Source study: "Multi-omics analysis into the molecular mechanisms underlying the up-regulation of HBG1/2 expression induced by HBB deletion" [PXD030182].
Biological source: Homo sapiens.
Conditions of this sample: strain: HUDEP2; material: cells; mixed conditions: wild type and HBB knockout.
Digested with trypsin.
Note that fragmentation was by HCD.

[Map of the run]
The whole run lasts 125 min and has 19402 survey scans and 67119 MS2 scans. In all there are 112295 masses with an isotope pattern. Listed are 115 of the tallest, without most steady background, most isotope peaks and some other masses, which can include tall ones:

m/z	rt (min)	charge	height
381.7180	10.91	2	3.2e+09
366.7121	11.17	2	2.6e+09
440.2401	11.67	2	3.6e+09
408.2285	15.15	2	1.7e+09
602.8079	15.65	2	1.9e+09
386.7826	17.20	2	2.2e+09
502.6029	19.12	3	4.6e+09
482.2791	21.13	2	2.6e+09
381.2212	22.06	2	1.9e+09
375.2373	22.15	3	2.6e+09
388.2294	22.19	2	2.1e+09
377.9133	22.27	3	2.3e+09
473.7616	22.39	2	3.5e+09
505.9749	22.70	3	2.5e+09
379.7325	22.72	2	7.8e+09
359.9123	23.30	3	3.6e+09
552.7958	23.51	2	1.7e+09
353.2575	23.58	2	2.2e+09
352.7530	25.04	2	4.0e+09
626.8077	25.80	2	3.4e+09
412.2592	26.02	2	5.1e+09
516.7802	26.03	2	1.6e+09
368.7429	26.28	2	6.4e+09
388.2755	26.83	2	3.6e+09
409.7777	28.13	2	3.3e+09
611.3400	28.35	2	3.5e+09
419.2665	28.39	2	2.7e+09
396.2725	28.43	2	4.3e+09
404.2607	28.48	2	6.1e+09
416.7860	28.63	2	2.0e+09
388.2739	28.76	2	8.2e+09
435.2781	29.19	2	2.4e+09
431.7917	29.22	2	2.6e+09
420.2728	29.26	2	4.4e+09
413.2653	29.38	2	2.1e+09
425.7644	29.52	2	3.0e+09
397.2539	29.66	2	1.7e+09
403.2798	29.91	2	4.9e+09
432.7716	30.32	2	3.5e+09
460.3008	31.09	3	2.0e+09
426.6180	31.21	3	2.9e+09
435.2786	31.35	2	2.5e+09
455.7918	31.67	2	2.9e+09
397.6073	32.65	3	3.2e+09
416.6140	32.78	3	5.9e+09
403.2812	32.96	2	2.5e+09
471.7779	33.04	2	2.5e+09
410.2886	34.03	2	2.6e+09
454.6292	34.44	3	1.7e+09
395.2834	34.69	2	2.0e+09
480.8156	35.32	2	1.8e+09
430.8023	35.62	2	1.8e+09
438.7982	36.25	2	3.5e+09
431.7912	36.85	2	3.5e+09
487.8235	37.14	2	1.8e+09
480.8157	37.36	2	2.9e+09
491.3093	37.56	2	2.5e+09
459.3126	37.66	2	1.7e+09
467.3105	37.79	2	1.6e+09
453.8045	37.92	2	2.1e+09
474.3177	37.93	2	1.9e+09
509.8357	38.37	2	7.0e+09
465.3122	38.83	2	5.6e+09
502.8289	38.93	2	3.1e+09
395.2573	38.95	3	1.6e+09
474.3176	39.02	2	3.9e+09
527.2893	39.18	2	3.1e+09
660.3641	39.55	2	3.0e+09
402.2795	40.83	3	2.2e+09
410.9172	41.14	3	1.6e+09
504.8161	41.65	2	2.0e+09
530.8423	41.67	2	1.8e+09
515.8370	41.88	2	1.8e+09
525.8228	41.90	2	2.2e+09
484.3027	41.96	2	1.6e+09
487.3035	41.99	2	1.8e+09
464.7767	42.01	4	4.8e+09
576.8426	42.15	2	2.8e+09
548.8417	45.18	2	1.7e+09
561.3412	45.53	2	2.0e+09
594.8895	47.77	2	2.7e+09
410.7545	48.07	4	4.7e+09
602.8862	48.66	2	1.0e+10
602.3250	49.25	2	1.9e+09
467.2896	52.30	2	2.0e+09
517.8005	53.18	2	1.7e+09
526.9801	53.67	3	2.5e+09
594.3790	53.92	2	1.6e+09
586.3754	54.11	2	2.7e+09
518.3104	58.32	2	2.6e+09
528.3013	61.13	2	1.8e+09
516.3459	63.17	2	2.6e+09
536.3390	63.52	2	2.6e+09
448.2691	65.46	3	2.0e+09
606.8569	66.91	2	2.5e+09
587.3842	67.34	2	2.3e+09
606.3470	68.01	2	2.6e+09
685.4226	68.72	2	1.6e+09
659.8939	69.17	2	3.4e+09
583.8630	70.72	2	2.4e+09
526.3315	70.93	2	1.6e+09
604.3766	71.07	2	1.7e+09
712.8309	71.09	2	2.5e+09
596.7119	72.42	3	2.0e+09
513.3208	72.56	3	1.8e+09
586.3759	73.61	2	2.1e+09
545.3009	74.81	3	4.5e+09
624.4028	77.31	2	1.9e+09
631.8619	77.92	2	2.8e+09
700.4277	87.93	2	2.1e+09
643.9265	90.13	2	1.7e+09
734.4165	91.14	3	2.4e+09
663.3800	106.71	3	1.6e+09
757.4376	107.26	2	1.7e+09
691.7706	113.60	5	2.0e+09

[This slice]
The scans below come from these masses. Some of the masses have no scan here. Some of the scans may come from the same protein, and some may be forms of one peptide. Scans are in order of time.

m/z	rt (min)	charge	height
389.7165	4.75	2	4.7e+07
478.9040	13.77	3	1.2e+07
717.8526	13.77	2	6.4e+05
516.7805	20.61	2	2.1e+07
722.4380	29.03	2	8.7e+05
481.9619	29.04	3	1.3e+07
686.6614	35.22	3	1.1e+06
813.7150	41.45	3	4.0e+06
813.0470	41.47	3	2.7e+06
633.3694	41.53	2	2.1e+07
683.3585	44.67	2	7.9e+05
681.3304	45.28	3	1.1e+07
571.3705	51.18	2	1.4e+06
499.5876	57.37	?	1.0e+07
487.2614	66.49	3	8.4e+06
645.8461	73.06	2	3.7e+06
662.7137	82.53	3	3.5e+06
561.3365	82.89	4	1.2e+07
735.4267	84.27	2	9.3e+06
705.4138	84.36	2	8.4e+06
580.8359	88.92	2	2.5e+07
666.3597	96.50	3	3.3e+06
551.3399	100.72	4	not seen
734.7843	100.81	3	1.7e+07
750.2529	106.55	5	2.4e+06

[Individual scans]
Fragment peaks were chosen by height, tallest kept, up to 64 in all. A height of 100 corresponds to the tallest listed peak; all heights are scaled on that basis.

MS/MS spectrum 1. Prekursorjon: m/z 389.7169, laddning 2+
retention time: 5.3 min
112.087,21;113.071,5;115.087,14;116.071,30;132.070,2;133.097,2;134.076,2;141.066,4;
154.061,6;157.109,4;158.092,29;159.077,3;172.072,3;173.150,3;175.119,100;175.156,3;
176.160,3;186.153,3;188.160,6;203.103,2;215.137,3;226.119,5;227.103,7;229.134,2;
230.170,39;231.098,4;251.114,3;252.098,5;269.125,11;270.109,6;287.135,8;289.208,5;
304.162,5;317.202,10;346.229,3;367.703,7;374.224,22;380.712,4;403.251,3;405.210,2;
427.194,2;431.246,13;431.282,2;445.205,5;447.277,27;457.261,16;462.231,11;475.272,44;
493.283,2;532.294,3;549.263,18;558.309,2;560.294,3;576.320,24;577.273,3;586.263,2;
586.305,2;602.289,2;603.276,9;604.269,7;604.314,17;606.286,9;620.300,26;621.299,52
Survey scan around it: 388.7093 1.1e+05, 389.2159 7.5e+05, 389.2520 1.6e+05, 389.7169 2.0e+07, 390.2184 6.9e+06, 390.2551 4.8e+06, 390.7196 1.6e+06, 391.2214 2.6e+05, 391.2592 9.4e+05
Interpreted peaks: -
Suggested sequence: no confident match

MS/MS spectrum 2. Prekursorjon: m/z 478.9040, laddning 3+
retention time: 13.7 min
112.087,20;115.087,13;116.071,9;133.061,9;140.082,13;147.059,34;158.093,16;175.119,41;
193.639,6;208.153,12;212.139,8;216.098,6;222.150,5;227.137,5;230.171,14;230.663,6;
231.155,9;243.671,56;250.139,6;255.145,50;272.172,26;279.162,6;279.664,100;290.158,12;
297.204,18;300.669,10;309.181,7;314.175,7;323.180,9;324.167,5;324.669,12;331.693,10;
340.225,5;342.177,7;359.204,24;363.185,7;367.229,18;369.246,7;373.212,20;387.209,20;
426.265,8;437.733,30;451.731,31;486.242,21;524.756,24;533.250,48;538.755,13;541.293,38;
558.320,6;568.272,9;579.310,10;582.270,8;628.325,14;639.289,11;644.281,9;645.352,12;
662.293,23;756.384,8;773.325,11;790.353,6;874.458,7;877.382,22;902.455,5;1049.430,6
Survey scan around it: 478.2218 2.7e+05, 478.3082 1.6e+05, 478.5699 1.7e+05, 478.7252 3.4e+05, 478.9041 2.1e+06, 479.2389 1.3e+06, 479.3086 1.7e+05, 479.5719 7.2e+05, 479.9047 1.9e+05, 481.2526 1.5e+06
Interpreted peaks:
175.12: y1
272.17: y2
359.20: y3
533.25: y4
662.29: y5
790.35: y6
877.38: y7
1049.43: y9
193.64: b1^2+
222.15: b2^2+
558.32: b3
279.66: b3^2+
645.35: b4
323.18: b4^2+
387.21: b5^2+
902.46: b6
451.73: b6^2+
538.76: b7^2+
582.27: b8^2+
158.09: y1-NH3
255.15: y2-NH3
342.18: y3-NH3
644.28: y5-H2O
773.33: y6-NH3
426.27: b2-NH3
541.29: b3-NH3
628.33: b4-NH3
314.18: b4-H2O^2+
756.38: b5-NH3
874.46: a6
216.10: SQ internal
112.09: imm(R-NH3)
230.17: intact tag
Suggested sequence: [+229.1629]-RGDSQEC[+71.0371]SPR
P(correct): 0.90

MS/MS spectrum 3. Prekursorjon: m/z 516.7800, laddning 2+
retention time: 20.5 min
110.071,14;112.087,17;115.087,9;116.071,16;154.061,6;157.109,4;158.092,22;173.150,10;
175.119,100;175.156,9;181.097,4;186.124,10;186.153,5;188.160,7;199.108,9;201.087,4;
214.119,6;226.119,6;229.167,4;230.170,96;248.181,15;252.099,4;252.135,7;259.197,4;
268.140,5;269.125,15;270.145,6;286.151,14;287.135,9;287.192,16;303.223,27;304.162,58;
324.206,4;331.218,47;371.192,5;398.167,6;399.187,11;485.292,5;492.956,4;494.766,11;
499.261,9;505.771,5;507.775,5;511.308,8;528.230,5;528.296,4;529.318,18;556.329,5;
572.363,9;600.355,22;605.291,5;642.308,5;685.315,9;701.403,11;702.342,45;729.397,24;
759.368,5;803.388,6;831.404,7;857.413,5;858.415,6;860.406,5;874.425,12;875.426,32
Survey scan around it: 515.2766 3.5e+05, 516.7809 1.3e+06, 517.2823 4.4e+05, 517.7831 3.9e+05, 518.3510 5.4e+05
Interpreted peaks:
175.12: y1
304.16: y2
605.29: y5
702.34: y6
331.22: b1
529.32: b3
600.36: b4
729.40: b5
157.11: y1-H2O
158.09: y1-NH3
286.15: y2-H2O
287.14: y2-NH3
685.32: y6-NH3
511.31: b3-H2O
303.22: a1
572.36: a4
701.40: a5
507.78: precursor-H2O^2+
181.10: PT-H2O internal
199.11: PT internal
201.09: AE internal
252.14: PTA-H2O internal
270.15: PTA internal
399.19: PTAE internal
528.23: PTAEE internal
112.09: imm(R-NH3)
230.17: intact tag
Suggested sequence: (tmt)-TPTAEER
P(correct): 0.99

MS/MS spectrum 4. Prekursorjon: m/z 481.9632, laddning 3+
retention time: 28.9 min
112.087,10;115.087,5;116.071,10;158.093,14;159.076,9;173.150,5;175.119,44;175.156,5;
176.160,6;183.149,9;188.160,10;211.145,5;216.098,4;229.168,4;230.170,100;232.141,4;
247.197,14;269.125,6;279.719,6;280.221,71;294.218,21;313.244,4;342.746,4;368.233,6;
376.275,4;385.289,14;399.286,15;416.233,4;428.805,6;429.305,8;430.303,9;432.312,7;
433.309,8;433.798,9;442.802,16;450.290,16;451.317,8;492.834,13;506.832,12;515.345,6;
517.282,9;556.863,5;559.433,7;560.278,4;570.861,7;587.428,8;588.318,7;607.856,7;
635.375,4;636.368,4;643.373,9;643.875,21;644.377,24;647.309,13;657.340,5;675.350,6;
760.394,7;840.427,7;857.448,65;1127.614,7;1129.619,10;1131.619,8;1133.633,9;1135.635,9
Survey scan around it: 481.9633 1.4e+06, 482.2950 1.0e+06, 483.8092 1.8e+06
Interpreted peaks:
175.12: y1
560.28: y4
647.31: y5
760.39: y6
857.45: y7
587.43: b1
294.22: b1^2+
342.75: b2^2+
399.29: b3^2+
442.80: b4^2+
506.83: b5^2+
570.86: b6^2+
158.09: y1-NH3
840.43: y7-NH3
433.80: b4-H2O^2+
559.43: a1
112.09: imm(R-NH3)
230.17: intact tag
Suggested sequence: (tmt)-K(tmt)PLSQQER
P(correct): 0.99

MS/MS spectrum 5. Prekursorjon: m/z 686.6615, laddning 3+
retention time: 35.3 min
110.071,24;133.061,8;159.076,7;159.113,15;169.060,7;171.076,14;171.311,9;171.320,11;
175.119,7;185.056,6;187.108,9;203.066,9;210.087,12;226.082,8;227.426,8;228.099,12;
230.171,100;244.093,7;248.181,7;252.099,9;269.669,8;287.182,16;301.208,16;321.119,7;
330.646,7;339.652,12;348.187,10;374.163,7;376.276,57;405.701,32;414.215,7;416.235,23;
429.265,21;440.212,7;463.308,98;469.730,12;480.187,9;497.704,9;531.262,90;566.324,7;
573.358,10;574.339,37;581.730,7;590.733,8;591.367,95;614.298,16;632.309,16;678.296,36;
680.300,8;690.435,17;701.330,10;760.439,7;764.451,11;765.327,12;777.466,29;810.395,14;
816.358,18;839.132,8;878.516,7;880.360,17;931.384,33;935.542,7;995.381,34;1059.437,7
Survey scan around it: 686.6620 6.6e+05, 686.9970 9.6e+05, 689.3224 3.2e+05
Interpreted peaks:
376.28: y1
463.31: y2
591.37: y3
690.44: y4
777.47: y5
878.52: y6
935.54: y7
301.21: b1
416.24: b2
531.26: b3
678.30: b4
765.33: b5
880.36: b6
995.38: b7
573.36: y3-H2O
574.34: y3-NH3
287.18: y3-H2O^2+
760.44: y5-NH3
614.30: b4-CH4SO
701.33: b5-CH4SO
816.36: b6-CH4SO
931.38: b7-CH4SO
1059.44: b8-CH4SO
159.08: GT internal
159.11: SV-CO internal
185.06: SD-H2O internal
187.11: SV internal
203.07: SD internal
244.09: DQ internal
230.17: intact tag
Suggested sequence: (tmt)-ADDM(ox)SDDQGTSVQSK(tmt)
P(correct): 0.99

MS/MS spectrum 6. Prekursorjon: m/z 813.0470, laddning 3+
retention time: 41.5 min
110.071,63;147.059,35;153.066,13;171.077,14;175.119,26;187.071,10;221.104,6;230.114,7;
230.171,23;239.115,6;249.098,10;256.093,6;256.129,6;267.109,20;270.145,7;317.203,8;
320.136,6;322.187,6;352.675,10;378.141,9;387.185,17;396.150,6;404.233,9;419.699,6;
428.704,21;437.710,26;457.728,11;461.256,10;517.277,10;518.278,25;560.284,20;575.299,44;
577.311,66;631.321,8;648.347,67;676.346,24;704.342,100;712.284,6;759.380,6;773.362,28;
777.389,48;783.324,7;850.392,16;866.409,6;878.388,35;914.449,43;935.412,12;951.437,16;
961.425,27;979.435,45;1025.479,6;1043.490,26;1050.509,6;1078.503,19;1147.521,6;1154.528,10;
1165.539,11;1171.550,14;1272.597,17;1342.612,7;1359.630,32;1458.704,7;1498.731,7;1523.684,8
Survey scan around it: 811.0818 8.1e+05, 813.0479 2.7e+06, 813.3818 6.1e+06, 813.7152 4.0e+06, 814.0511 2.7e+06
Interpreted peaks:
175.12: y1
322.19: y2
577.31: y5
648.35: y6
777.39: y7
914.45: y8
457.73: y8^2+
1043.49: y9
1171.55: y10
1272.60: y11
1359.63: y12
1458.70: y13
317.20: b1
404.23: b2
461.26: b3
518.28: b4
575.30: b5
704.34: b6
878.39: b7
979.44: b8
1078.50: b9
1165.54: b10
1523.68: b13
560.28: y5-NH3
631.32: y6-NH3
759.38: y7-H2O
1025.48: y9-H2O
1154.53: y10-NH3
1342.61: y12-NH3
961.43: b8-H2O
1147.52: b10-H2O
676.35: a6
850.39: a7
951.44: a8
1050.51: a9
187.07: GE internal
230.11: TQ internal
239.12: EH-CO internal
249.10: EH-H2O internal
256.13: PGT internal
267.11: EH internal
378.14: EHE-H2O internal
396.15: EHE internal
110.07: imm(H)
230.17: intact tag
Suggested sequence: [+229.1629]-SSGGGEC[+71.0371]TVSTQEHEAPGTFR
P(correct): 0.90

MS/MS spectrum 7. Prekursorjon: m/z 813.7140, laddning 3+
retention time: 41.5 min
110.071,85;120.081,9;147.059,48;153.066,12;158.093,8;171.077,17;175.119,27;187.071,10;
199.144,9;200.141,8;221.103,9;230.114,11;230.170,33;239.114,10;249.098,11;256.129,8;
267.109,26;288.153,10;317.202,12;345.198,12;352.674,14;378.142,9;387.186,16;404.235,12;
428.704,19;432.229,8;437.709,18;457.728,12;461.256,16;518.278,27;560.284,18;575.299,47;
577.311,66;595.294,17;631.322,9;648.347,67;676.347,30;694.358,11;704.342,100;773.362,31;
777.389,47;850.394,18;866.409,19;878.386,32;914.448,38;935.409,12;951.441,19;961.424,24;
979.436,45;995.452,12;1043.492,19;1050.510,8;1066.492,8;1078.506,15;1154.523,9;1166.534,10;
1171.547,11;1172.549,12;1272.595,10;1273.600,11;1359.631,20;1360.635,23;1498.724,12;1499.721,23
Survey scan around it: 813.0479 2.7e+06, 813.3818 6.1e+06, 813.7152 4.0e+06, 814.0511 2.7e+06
Interpreted peaks:
175.12: y1
577.31: y5
648.35: y6
777.39: y7
914.45: y8
457.73: y8^2+
1043.49: y9
1171.55: y10
1272.60: y11
1359.63: y12
317.20: b1
404.24: b2
461.26: b3
518.28: b4
575.30: b5
704.34: b6
878.39: b7
979.44: b8
1078.51: b9
158.09: y1-NH3
560.28: y5-NH3
631.32: y6-NH3
1154.52: y10-NH3
961.42: b8-H2O
676.35: a6
850.39: a7
951.44: a8
1050.51: a9
187.07: GE internal
230.11: TQ internal
239.11: EH-CO internal
249.10: EH-H2O internal
256.13: PGT internal
267.11: EH internal
288.15: TVS internal
110.07: imm(H)
120.08: imm(F)
230.17: intact tag
1172.55: y10 isotope
1273.60: y11 isotope
1360.64: y12 isotope
Suggested sequence: [+229.1629]-SSGGGEC[+71.0371]TVSTQEHEAPGTFR as its M+2 isotope
P(correct): 0.90

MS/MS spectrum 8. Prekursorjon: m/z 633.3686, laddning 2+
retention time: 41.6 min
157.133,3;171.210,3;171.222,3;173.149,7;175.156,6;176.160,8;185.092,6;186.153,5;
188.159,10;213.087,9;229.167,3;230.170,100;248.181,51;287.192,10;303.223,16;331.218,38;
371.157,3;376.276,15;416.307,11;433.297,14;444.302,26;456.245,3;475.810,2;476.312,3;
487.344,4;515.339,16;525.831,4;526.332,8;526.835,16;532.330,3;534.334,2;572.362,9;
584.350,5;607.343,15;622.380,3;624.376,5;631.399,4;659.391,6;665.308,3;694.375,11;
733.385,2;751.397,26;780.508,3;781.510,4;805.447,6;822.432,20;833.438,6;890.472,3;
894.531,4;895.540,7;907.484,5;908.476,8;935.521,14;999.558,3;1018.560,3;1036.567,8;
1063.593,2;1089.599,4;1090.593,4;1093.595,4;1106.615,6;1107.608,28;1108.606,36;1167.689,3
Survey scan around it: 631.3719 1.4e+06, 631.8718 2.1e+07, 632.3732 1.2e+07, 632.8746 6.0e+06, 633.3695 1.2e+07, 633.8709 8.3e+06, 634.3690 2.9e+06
Interpreted peaks:
376.28: y1
433.30: y2
607.34: y3
694.38: y4
751.40: y5
822.43: y6
935.52: y7
331.22: b1
444.30: b2
515.34: b3
572.36: b4
659.39: b5
833.44: b6
733.39: y5-H2O
303.22: a1
416.31: a2
487.34: a3
631.40: a5
805.45: a6
230.17: intact tag
Suggested sequence: [+229.1629]-TLAGSC[+71.0371]GK[+229.1629]
P(correct): 0.90

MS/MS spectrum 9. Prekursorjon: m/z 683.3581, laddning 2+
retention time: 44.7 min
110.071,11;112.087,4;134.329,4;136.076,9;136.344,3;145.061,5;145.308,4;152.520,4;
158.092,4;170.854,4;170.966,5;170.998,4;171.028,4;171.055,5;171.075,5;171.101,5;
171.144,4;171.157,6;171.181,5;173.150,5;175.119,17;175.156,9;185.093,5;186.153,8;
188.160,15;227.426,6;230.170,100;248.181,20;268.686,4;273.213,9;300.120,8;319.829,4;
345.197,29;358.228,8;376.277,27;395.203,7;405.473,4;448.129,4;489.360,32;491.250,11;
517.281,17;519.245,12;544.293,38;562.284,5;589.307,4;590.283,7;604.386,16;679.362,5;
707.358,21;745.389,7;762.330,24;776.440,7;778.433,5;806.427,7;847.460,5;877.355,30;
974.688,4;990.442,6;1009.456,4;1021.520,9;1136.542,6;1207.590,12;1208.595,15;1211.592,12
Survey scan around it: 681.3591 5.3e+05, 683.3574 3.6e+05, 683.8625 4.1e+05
Interpreted peaks:
376.28: y1
489.36: y2
604.39: y3
776.44: y5
1021.52: y7
345.20: b1
519.25: b2
590.28: b3
762.33: b5
877.36: b6
990.44: b7
491.25: a2
562.28: a3
230.17: intact tag
Suggested sequence: [+229.1629]-DC[+71.0371]AGDDLK[+229.1629]
P(correct): 0.90

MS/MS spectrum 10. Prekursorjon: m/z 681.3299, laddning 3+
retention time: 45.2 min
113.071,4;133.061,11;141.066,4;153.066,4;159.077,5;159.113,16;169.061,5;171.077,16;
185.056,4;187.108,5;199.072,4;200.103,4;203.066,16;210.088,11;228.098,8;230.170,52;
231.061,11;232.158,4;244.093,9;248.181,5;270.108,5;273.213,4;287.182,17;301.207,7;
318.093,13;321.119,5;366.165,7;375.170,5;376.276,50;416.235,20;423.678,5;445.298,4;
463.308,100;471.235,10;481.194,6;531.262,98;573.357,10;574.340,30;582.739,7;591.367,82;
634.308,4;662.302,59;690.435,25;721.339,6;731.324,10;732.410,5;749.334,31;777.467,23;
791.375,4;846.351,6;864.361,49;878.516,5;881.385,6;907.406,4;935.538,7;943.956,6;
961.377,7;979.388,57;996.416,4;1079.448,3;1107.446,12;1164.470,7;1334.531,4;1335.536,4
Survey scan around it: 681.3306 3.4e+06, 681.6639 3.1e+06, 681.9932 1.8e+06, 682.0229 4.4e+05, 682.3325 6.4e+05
Compared with scan 5, the neutral mass is about 15.99 Da lighter. The peaks in common include scan 5's b3, y1, y2, y3, y4, y5, y6 and y7. Moved by the same mass: that scan's b4 to 662.30, b5 to 749.33, b6 to 864.36, b7 to 979.39.
Interpreted peaks:
376.28: y1
463.31: y2
232.16: y2^2+
591.37: y3
690.44: y4
777.47: y5
878.52: y6
935.54: y7
301.21: b1
416.24: b2
531.26: b3
662.30: b4
749.33: b5
864.36: b6
979.39: b7
1107.45: b8
1164.47: b9
445.30: y2-H2O
573.36: y3-H2O
574.34: y3-NH3
287.18: y3-H2O^2+
731.32: b5-H2O
846.35: b6-H2O
961.38: b7-H2O
1334.53: b11-H2O
273.21: a1
634.31: a4
721.34: a5
1079.45: a8
141.07: GT-H2O internal
159.08: GT internal
159.11: SV-CO internal
185.06: SD-H2O internal
187.11: SV internal
203.07: SD internal
231.06: DD internal
244.09: DQ internal
318.09: SDD internal
230.17: intact tag
1335.54: b11-H2O isotope
Suggested sequence: (tmt)-ADDMSDDQGTSVQSK(tmt)
P(correct): 0.99

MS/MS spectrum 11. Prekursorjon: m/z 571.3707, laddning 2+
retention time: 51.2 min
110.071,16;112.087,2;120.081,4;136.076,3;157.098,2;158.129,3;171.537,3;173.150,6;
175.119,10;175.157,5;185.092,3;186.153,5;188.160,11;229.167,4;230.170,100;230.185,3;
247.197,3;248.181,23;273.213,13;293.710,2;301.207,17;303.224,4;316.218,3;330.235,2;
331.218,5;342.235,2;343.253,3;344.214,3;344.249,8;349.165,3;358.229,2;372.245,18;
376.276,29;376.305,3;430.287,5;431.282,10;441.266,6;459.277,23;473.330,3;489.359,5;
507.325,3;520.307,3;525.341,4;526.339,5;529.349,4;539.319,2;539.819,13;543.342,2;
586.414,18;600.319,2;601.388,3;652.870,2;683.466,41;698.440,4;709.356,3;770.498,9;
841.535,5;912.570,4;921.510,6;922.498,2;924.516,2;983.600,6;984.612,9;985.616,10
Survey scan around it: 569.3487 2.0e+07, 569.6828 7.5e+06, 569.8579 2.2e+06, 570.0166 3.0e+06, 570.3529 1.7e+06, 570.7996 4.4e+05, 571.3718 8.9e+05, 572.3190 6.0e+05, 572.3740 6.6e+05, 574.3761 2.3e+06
Interpreted peaks:
376.28: y1
489.36: y2
586.41: y3
683.47: y4
342.24: y4^2+
770.50: y5
841.54: y6
301.21: b1
372.25: b2
459.28: b3
441.27: b3-H2O
273.21: a1
344.25: a2
431.28: a3
230.17: intact tag
Suggested sequence: (tmt)-AASPPLK(tmt)
P(correct): 0.99

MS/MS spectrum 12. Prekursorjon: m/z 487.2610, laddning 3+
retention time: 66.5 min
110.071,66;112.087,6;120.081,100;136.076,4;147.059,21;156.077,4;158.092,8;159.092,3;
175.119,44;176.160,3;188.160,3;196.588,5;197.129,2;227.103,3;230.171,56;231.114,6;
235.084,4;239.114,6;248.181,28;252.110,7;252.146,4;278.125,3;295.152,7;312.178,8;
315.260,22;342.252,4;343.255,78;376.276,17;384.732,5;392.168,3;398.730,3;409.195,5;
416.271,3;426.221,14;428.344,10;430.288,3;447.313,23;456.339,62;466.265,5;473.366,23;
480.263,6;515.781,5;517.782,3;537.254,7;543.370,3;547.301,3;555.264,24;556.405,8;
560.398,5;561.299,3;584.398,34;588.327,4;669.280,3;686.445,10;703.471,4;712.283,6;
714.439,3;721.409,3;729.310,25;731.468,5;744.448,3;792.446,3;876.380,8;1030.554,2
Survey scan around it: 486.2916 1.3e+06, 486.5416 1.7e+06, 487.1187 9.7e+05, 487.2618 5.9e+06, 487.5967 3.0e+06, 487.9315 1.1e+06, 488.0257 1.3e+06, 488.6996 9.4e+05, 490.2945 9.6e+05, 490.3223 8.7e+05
Interpreted peaks:
175.12: y1
312.18: y2
426.22: y3
555.26: y4
729.31: y5
876.38: y6
343.26: b1
456.34: b2
584.40: b3
731.47: b4
158.09: y1-NH3
295.15: y2-NH3
409.20: y3-NH3
537.25: y4-H2O
712.28: y5-NH3
714.44: b4-NH3
315.26: a1
428.34: a2
556.41: a3
703.47: a4
252.11: NH internal
110.07: imm(H)
112.09: imm(R-NH3)
120.08: imm(F)
230.17: intact tag
Suggested sequence: [+229.1629]-LLQFC[+71.0371]ENHR
P(correct): 0.90

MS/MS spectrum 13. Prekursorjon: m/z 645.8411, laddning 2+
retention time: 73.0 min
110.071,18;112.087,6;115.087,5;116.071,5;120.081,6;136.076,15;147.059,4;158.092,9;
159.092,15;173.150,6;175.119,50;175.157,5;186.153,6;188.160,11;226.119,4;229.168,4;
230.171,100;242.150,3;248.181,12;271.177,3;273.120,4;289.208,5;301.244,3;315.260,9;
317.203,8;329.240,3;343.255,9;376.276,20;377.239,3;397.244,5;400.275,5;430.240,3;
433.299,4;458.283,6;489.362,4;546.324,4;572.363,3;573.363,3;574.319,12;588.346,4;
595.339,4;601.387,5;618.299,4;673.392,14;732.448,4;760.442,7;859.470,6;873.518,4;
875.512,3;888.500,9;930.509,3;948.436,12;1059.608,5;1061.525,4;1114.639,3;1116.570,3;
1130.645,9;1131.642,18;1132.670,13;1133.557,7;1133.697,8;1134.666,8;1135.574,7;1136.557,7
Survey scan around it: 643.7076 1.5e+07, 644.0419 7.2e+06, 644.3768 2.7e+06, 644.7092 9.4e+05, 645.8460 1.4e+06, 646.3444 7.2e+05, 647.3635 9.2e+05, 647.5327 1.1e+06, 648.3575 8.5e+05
Interpreted peaks:
175.12: y1
618.30: y5
948.44: y8
343.26: b1
400.28: b2
574.32: b3
673.39: b4
859.47: b5
930.51: b6
1116.57: b8
158.09: y1-NH3
273.12: y2-NH3
315.26: a1
546.32: a3
112.09: imm(R-NH3)
159.09: imm(W)
230.17: intact tag
Suggested sequence: [+229.1629]-IGC[+71.0371]VWAADR
P(correct): 0.90

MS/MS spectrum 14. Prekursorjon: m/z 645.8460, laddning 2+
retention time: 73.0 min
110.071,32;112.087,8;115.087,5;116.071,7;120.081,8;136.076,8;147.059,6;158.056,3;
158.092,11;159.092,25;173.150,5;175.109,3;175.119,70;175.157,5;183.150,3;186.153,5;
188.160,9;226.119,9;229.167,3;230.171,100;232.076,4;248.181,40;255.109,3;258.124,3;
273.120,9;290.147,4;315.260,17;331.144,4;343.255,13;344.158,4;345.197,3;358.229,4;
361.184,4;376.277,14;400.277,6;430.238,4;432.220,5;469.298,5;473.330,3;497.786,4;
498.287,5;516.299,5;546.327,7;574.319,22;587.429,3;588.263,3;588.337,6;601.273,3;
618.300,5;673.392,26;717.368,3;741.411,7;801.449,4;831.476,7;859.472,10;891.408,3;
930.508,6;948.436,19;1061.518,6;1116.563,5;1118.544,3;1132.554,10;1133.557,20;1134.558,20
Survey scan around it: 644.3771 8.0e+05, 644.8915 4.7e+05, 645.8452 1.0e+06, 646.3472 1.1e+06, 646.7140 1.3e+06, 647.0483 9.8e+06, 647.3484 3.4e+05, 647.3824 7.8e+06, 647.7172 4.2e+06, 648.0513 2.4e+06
Same precursor as scan 13 and at about the same time. Recurring here: that scan's b3, b4, b5, b6, b8, y1, y5 and y8.
Interpreted peaks:
175.12: y1
290.15: y2
361.18: y3
432.22: y4
618.30: y5
717.37: y6
891.41: y7
948.44: y8
343.26: b1
400.28: b2
574.32: b3
673.39: b4
859.47: b5
930.51: b6
1116.56: b8
158.09: y1-NH3
273.12: y2-NH3
344.16: y3-NH3
601.27: y5-NH3
315.26: a1
546.33: a3
831.48: a5
232.08: GC[+71.0371] internal
258.12: WA internal
331.14: GC[+71.0371]V internal
112.09: imm(R-NH3)
159.09: imm(W)
230.17: intact tag
Suggested sequence: [+229.1629]-IGC[+71.0371]VWAADR
P(correct): 0.90

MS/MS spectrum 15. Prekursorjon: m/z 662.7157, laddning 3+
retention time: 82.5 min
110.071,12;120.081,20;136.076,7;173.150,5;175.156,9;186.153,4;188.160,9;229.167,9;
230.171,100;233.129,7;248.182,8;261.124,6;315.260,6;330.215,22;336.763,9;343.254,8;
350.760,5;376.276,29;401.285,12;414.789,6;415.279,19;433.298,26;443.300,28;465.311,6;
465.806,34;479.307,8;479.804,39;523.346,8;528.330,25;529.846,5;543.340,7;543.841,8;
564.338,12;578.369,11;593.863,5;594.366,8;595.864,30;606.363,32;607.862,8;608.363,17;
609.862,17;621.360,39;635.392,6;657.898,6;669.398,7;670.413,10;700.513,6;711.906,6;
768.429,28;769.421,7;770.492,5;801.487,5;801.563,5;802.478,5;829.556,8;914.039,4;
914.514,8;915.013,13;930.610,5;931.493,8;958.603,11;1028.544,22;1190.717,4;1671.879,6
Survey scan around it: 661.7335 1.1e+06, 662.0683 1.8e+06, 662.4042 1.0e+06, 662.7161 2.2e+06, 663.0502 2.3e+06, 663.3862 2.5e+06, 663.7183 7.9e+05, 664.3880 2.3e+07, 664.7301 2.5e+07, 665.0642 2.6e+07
Interpreted peaks:
376.28: y1
433.30: y2
564.34: y3
621.36: y4
768.43: y5
931.49: y6
1028.54: y7
343.25: b1
700.51: b2
350.76: b2^2+
829.56: b3
415.28: b3^2+
958.60: b4
479.80: b4^2+
528.33: b5^2+
609.86: b6^2+
711.91: b8^2+
315.26: a1
801.56: a3
930.61: a4
120.08: imm(F)
136.08: imm(Y)
230.17: intact tag
Suggested sequence: (tmt)-LK(tmt)EEPYFGMGK(tmt)
P(correct): 0.99

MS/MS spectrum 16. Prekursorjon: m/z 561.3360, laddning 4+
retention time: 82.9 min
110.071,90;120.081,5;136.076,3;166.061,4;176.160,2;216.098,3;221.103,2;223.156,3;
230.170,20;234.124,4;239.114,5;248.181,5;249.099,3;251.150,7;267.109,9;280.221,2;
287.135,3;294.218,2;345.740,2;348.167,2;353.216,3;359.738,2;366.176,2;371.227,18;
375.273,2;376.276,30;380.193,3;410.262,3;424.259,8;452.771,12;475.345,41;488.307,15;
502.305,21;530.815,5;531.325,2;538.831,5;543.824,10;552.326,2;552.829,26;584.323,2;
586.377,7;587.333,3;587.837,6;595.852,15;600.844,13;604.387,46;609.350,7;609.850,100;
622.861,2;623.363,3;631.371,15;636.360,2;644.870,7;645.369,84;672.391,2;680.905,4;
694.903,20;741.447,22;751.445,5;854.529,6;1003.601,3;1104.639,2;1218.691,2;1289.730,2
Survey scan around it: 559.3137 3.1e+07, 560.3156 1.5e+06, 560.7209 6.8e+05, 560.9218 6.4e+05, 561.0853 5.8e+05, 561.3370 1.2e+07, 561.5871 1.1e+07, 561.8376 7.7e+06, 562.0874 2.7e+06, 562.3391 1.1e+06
Interpreted peaks:
376.28: y1
475.35: y2
604.39: y3
741.45: y4
371.23: y4^2+
854.53: y5
294.22: b1^2+
359.74: b2^2+
424.26: b3^2+
452.77: b4^2+
1003.60: b5
502.31: b5^2+
552.83: b6^2+
1218.69: b7
609.85: b7^2+
1289.73: b8
645.37: b8^2+
694.90: b9^2+
751.45: b10^2+
586.38: y3-H2O
543.82: b6-H2O^2+
600.84: b7-H2O^2+
636.36: b8-H2O^2+
216.10: TN internal
223.16: LH-CO internal
239.11: HE-CO internal
249.10: HE-H2O internal
251.15: LH internal
267.11: HE internal
287.14: TNA internal
348.17: HEV-H2O internal
366.18: HEV internal
380.19: LHE internal
110.07: imm(H)
230.17: intact tag
Suggested sequence: (tmt)-K(tmt)MEGVTNAVLHEVK(tmt)
P(correct): 0.99

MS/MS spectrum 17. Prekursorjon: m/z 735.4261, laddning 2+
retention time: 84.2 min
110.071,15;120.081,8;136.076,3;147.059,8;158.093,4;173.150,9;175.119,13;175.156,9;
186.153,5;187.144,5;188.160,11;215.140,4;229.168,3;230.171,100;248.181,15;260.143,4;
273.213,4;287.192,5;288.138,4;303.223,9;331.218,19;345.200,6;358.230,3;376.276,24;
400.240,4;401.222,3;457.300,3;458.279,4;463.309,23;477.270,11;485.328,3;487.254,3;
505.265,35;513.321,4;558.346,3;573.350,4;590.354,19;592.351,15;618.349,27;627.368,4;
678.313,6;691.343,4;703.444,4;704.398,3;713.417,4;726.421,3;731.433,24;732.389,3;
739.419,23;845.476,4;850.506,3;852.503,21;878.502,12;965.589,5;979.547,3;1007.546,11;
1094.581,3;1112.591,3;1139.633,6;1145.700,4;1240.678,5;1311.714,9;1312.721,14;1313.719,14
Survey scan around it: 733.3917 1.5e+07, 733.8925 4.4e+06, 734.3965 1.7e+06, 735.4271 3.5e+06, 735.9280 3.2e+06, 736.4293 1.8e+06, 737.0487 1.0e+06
Interpreted peaks:
376.28: y1
463.31: y2
592.35: y3
739.42: y4
852.50: y5
965.59: y6
1139.63: y7
331.22: b1
505.27: b2
618.35: b3
731.43: b4
878.50: b5
1007.55: b6
1094.58: b7
487.25: b2-H2O
713.42: b4-H2O
303.22: a1
477.27: a2
590.35: a3
850.51: a5
979.55: a6
726.42: precursor-H2O^2+
260.14: C[+71.0371]I-CO internal
288.14: C[+71.0371]I internal
401.22: C[+71.0371]IL internal
120.08: imm(F)
230.17: intact tag
Suggested sequence: [+229.1629]-TC[+71.0371]ILFESK[+229.1629]
P(correct): 0.90

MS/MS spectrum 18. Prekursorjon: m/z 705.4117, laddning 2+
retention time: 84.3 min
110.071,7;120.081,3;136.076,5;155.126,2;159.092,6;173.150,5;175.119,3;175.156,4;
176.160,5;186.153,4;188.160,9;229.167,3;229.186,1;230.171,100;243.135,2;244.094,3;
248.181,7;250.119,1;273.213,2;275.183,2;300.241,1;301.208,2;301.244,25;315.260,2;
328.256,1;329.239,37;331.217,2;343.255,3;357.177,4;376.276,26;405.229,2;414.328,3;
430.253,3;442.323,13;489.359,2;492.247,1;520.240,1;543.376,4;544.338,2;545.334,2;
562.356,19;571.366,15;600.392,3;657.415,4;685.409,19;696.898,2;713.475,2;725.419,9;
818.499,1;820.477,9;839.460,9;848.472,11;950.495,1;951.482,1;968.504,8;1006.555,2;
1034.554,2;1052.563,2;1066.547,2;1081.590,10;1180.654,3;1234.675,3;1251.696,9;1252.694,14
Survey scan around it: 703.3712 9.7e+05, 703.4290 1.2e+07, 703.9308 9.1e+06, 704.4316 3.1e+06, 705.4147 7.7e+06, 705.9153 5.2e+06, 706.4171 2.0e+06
Interpreted peaks:
376.28: y1
562.36: y2
725.42: y3
839.46: y4
968.50: y5
1081.59: y6
329.24: b1
442.32: b2
571.37: b3
685.41: b4
848.47: b5
1034.55: b6
545.33: y2-NH3
950.50: y5-H2O
951.48: y5-NH3
301.24: a1
414.33: a2
543.38: a3
657.42: a4
820.48: a5
1006.56: a6
696.90: precursor-NH3^2+
243.14: IE internal
244.09: EN internal
357.18: IEN internal
520.24: IENY internal
136.08: imm(Y)
159.09: imm(W)
230.17: intact tag
Suggested sequence: (tmt)-VIENYWK(tmt)
P(correct): 0.99

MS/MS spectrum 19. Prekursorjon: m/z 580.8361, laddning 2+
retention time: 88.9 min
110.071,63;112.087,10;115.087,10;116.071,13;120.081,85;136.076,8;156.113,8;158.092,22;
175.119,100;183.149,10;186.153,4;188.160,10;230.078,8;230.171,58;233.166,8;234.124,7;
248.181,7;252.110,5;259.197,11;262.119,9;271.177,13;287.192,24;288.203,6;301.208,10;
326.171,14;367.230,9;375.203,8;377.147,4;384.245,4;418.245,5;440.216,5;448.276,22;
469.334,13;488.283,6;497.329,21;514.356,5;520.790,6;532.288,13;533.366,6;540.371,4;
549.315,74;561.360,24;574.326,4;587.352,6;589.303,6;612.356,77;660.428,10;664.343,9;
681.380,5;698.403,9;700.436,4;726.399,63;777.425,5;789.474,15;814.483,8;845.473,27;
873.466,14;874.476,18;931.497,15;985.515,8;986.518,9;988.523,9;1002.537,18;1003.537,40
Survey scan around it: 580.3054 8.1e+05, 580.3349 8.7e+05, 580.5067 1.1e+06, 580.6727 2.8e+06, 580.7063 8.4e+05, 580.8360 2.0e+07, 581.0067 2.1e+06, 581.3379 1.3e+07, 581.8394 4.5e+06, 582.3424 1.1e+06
Interpreted peaks:
175.12: y1
288.20: y2
549.32: y4
664.34: y5
777.43: y6
874.48: y7
287.19: b1
384.25: b2
497.33: b3
612.36: b4
726.40: b5
873.47: b6
158.09: y1-NH3
271.18: y2-NH3
418.25: y3-NH3
532.29: y4-NH3
259.20: a1
469.33: a3
698.40: a5
845.47: a6
230.08: DN internal
234.12: NF-CO internal
262.12: NF internal
326.17: PLD internal
375.20: NFL internal
377.15: DNF internal
440.22: PLDN internal
112.09: imm(R-NH3)
120.08: imm(F)
230.17: intact tag
Suggested sequence: (tmt)-GPLDNFLR
P(correct): 0.99

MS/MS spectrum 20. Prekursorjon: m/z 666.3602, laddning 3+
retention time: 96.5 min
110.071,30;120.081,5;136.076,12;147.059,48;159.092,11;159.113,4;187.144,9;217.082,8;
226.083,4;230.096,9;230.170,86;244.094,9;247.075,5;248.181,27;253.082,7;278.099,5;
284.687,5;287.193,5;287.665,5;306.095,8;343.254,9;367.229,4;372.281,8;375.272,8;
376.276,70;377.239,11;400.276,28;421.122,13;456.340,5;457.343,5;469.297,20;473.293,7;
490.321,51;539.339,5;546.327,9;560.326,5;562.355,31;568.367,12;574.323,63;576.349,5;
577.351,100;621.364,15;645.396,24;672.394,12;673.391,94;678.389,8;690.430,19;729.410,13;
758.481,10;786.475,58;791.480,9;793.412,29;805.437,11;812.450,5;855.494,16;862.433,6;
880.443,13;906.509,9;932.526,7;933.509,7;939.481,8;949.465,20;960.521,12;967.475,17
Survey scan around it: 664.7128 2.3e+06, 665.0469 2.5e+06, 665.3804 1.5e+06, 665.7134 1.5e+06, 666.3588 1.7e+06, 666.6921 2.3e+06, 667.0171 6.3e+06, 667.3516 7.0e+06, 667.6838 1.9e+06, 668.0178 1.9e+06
Interpreted peaks:
376.28: y1
490.32: y2
577.35: y3
690.43: y4
791.48: y5
906.51: y6
287.19: b1
400.28: b2
574.32: b3
673.39: b4
786.48: b5
960.52: b6
473.29: y2-NH3
560.33: y3-NH3
372.28: a2
546.33: a3
645.40: a4
758.48: a5
932.53: a6
217.08: DT internal
247.08: MD internal
278.10: C[+71.0371]M-CO internal
306.10: C[+71.0371]M internal
421.12: C[+71.0371]MD internal
230.17: intact tag
Suggested sequence: [+229.1629]-GIC[+71.0371]VIC[+71.0371]MDTISNK[+229.1629]
P(correct): 0.90
Further peaks fit a co-eluting peptide: (tmt)-FIMGDSSVQDQWK(tmt) [z=3] - y2 562.36, b3 621.36, b4 678.39, b5 793.41, y4 805.44, b6 880.44, b7 967.48

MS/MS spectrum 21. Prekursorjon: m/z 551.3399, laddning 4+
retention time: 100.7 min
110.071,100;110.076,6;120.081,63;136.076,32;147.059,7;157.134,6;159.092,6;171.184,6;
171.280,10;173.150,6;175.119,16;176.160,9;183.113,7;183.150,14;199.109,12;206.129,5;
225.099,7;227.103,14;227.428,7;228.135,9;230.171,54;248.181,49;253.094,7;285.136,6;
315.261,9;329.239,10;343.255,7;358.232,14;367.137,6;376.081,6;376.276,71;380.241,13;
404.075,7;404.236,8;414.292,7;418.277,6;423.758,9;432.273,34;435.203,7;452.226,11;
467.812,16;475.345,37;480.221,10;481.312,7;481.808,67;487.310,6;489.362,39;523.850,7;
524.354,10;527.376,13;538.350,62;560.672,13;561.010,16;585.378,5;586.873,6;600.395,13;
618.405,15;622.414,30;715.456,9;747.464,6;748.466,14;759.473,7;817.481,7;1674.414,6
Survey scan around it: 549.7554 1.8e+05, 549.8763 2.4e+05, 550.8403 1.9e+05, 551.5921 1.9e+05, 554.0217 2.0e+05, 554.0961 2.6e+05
Interpreted peaks:
376.28: y1
489.36: y2
618.41: y3
715.46: y4
358.23: y4^2+
432.27: b3^2+
481.81: b4^2+
538.35: b5^2+
586.87: b6^2+
600.40: y3-H2O
423.76: b3-NH3^2+
120.08: imm(F)
230.17: intact tag
Suggested sequence: (tmt)-FK(tmt)EVIPISDPELK(tmt)
P(correct): 0.99

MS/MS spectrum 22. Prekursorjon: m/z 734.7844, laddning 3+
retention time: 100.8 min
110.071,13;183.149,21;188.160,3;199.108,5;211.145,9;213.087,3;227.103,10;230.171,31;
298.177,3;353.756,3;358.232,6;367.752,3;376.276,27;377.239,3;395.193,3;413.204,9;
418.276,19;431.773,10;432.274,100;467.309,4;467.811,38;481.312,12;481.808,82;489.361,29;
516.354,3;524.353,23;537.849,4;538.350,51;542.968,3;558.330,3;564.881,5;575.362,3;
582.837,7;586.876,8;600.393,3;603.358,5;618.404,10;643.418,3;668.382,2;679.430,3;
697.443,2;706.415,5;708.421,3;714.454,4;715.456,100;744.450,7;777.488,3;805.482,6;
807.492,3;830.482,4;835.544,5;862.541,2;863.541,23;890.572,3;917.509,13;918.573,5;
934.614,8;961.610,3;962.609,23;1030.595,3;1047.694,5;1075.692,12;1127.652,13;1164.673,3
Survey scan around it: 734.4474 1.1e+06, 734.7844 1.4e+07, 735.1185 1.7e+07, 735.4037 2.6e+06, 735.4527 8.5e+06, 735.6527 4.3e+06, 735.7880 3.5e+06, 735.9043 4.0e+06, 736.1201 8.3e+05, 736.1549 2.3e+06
The same neutral mass as scan 21, in a different charge state and at about the same time. Recurring here: scan 21's b4^2+, b5^2+, b6^2+, y1, y2, y3, y4 and y4^2+.
Interpreted peaks:
376.28: y1
489.36: y2
618.40: y3
715.46: y4
358.23: y4^2+
830.48: y5
917.51: y6
1030.60: y7
1127.65: y8
377.24: b1
367.75: b2^2+
863.54: b3
432.27: b3^2+
962.61: b4
481.81: b4^2+
1075.69: b5
538.35: b5^2+
586.88: b6^2+
643.42: b7^2+
744.45: b9^2+
600.39: y3-H2O
697.44: y4-H2O
835.54: a3
934.61: a4
1047.69: a5
183.15: IP-CO internal
199.11: PE-CO internal
211.15: IP internal
213.09: DP internal
227.10: PE internal
298.18: PIS internal
413.20: PISD internal
230.17: intact tag
Suggested sequence: (tmt)-FK(tmt)EVIPISDPELK(tmt)
P(correct): 0.99

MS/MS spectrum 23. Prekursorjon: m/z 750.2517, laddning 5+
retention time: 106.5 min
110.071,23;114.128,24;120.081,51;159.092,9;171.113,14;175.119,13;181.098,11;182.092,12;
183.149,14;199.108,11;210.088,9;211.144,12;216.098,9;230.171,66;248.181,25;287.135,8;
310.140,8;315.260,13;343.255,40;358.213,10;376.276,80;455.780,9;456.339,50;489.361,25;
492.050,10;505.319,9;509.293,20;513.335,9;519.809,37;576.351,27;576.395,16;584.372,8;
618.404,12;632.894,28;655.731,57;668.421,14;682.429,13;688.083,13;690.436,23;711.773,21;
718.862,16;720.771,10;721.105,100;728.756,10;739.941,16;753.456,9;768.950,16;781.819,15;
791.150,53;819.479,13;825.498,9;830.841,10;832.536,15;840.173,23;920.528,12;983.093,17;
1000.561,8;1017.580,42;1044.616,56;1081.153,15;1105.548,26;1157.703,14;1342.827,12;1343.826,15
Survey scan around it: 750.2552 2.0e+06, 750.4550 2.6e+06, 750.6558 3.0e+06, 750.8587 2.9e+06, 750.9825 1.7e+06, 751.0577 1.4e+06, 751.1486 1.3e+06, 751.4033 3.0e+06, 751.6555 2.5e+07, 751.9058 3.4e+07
Interpreted peaks:
376.28: y1
489.36: y2
576.40: y3
690.44: y4
819.48: y5
920.53: y6
1017.58: y7
509.29: y7^2+
455.78: b4^2+
519.81: b5^2+
576.35: b6^2+
632.89: b7^2+
682.43: b8^2+
739.94: b9^2+
983.09: b11^2+
655.73: b11^3+
688.08: b12^3+
1081.15: b13^2+
721.11: b13^3+
753.46: b14^3+
791.15: b15^3+
840.17: b16^3+
1000.56: y7-NH3
171.11: PT-CO internal
181.10: PT-H2O internal
183.15: PI-CO internal
199.11: PT internal
211.14: PI internal
358.21: PIF internal
110.07: imm(H)
120.08: imm(F)
230.17: intact tag
Suggested sequence: (tmt)-K(tmt)GEHQILVDEK(tmt)PVPIFLVPTENSIK(tmt)
P(correct): 0.99
Further peaks fit a co-eluting peptide: (tmt)-LLPDTILEK(tmt) [z=2] - b2 456.34, y2 505.32, y3 618.40, b4 668.42, y5 832.54, y7 1044.62, y8 1157.70

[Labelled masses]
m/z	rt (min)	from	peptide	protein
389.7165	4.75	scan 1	unlabelled	-
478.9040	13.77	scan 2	[+229.1629]-RGDSQEC[+71.0371]SPR	CHAF1A
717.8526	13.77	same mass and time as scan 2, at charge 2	[+229.1629]-RGDSQEC[+71.0371]SPR	CHAF1A
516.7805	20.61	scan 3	(tmt)-TPTAEER	FTO
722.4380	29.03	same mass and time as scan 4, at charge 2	(tmt)-K(tmt)PLSQQER	DTX3L
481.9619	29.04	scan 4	(tmt)-K(tmt)PLSQQER	DTX3L
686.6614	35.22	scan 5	(tmt)-ADDM(ox)SDDQGTSVQSK(tmt)	CHAF1A
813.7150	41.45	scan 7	[+229.1629]-SSGGGEC[+71.0371]TVSTQEHEAPGTFR as its M+2 isotope	DTX3L
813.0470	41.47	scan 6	[+229.1629]-SSGGGEC[+71.0371]TVSTQEHEAPGTFR	DTX3L
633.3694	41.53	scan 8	[+229.1629]-TLAGSC[+71.0371]GK[+229.1629]	CHAF1A
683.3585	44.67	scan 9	[+229.1629]-DC[+71.0371]AGDDLK[+229.1629]	CHAF1A
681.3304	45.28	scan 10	(tmt)-ADDMSDDQGTSVQSK(tmt)	CHAF1A
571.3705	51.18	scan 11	(tmt)-AASPPLK(tmt)	DTX3L
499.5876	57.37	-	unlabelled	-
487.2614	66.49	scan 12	[+229.1629]-LLQFC[+71.0371]ENHR	CHAF1A
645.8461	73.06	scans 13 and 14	[+229.1629]-IGC[+71.0371]VWAADR	CHAF1A
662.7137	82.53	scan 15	(tmt)-LK(tmt)EEPYFGMGK(tmt)	FTO
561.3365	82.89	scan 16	(tmt)-K(tmt)MEGVTNAVLHEVK(tmt)	FTO
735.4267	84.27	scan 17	[+229.1629]-TC[+71.0371]ILFESK[+229.1629]	DTX3L
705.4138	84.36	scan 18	(tmt)-VIENYWK(tmt)	PPP4R3A
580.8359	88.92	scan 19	(tmt)-GPLDNFLR	CHAF1A
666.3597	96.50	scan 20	[+229.1629]-GIC[+71.0371]VIC[+71.0371]MDTISNK[+229.1629]	DTX3L
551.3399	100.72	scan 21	(tmt)-FK(tmt)EVIPISDPELK(tmt)	PPP4R3A
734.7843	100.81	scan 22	(tmt)-FK(tmt)EVIPISDPELK(tmt)	PPP4R3A
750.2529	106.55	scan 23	(tmt)-K(tmt)GEHQILVDEK(tmt)PVPIFLVPTENSIK(tmt)	DTX3L

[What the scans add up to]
- Scans 2, 5, 8, 9, 10, 12, 13, 14 and 19: 7 peptides of Chromatin assembly factor 1 subunit A (CHAF1A, Q13111). These scans cover residues 50-64, 96-103, 196-205, 460-467, 559-567 and 686-702 of its 956 residues.
- Scans 3, 15 and 16: 3 peptides of Alpha-ketoglutarate-dependent dioxygenase FTO (FTO, Q9C0B1). These scans cover residues 4-10, 215-225 and 409-422 of its 505 residues.
- Scans 4, 6, 7, 11, 17, 20 and 23: 6 peptides of E3 ubiquitin-protein ligase DTX3L (DTX3L, Q8TDB6). These scans cover residues 35-55, 70-94, 209-216, 416-423, 537-543 and 559-571 of its 740 residues.
- Scans 18, 21 and 22: 2 peptides of Serine/threonine-protein phosphatase 4 regulatory subunit 3A (PPP4R3A, Q6IN85). These scans cover residues 246-258 and 620-626 of its 833 residues.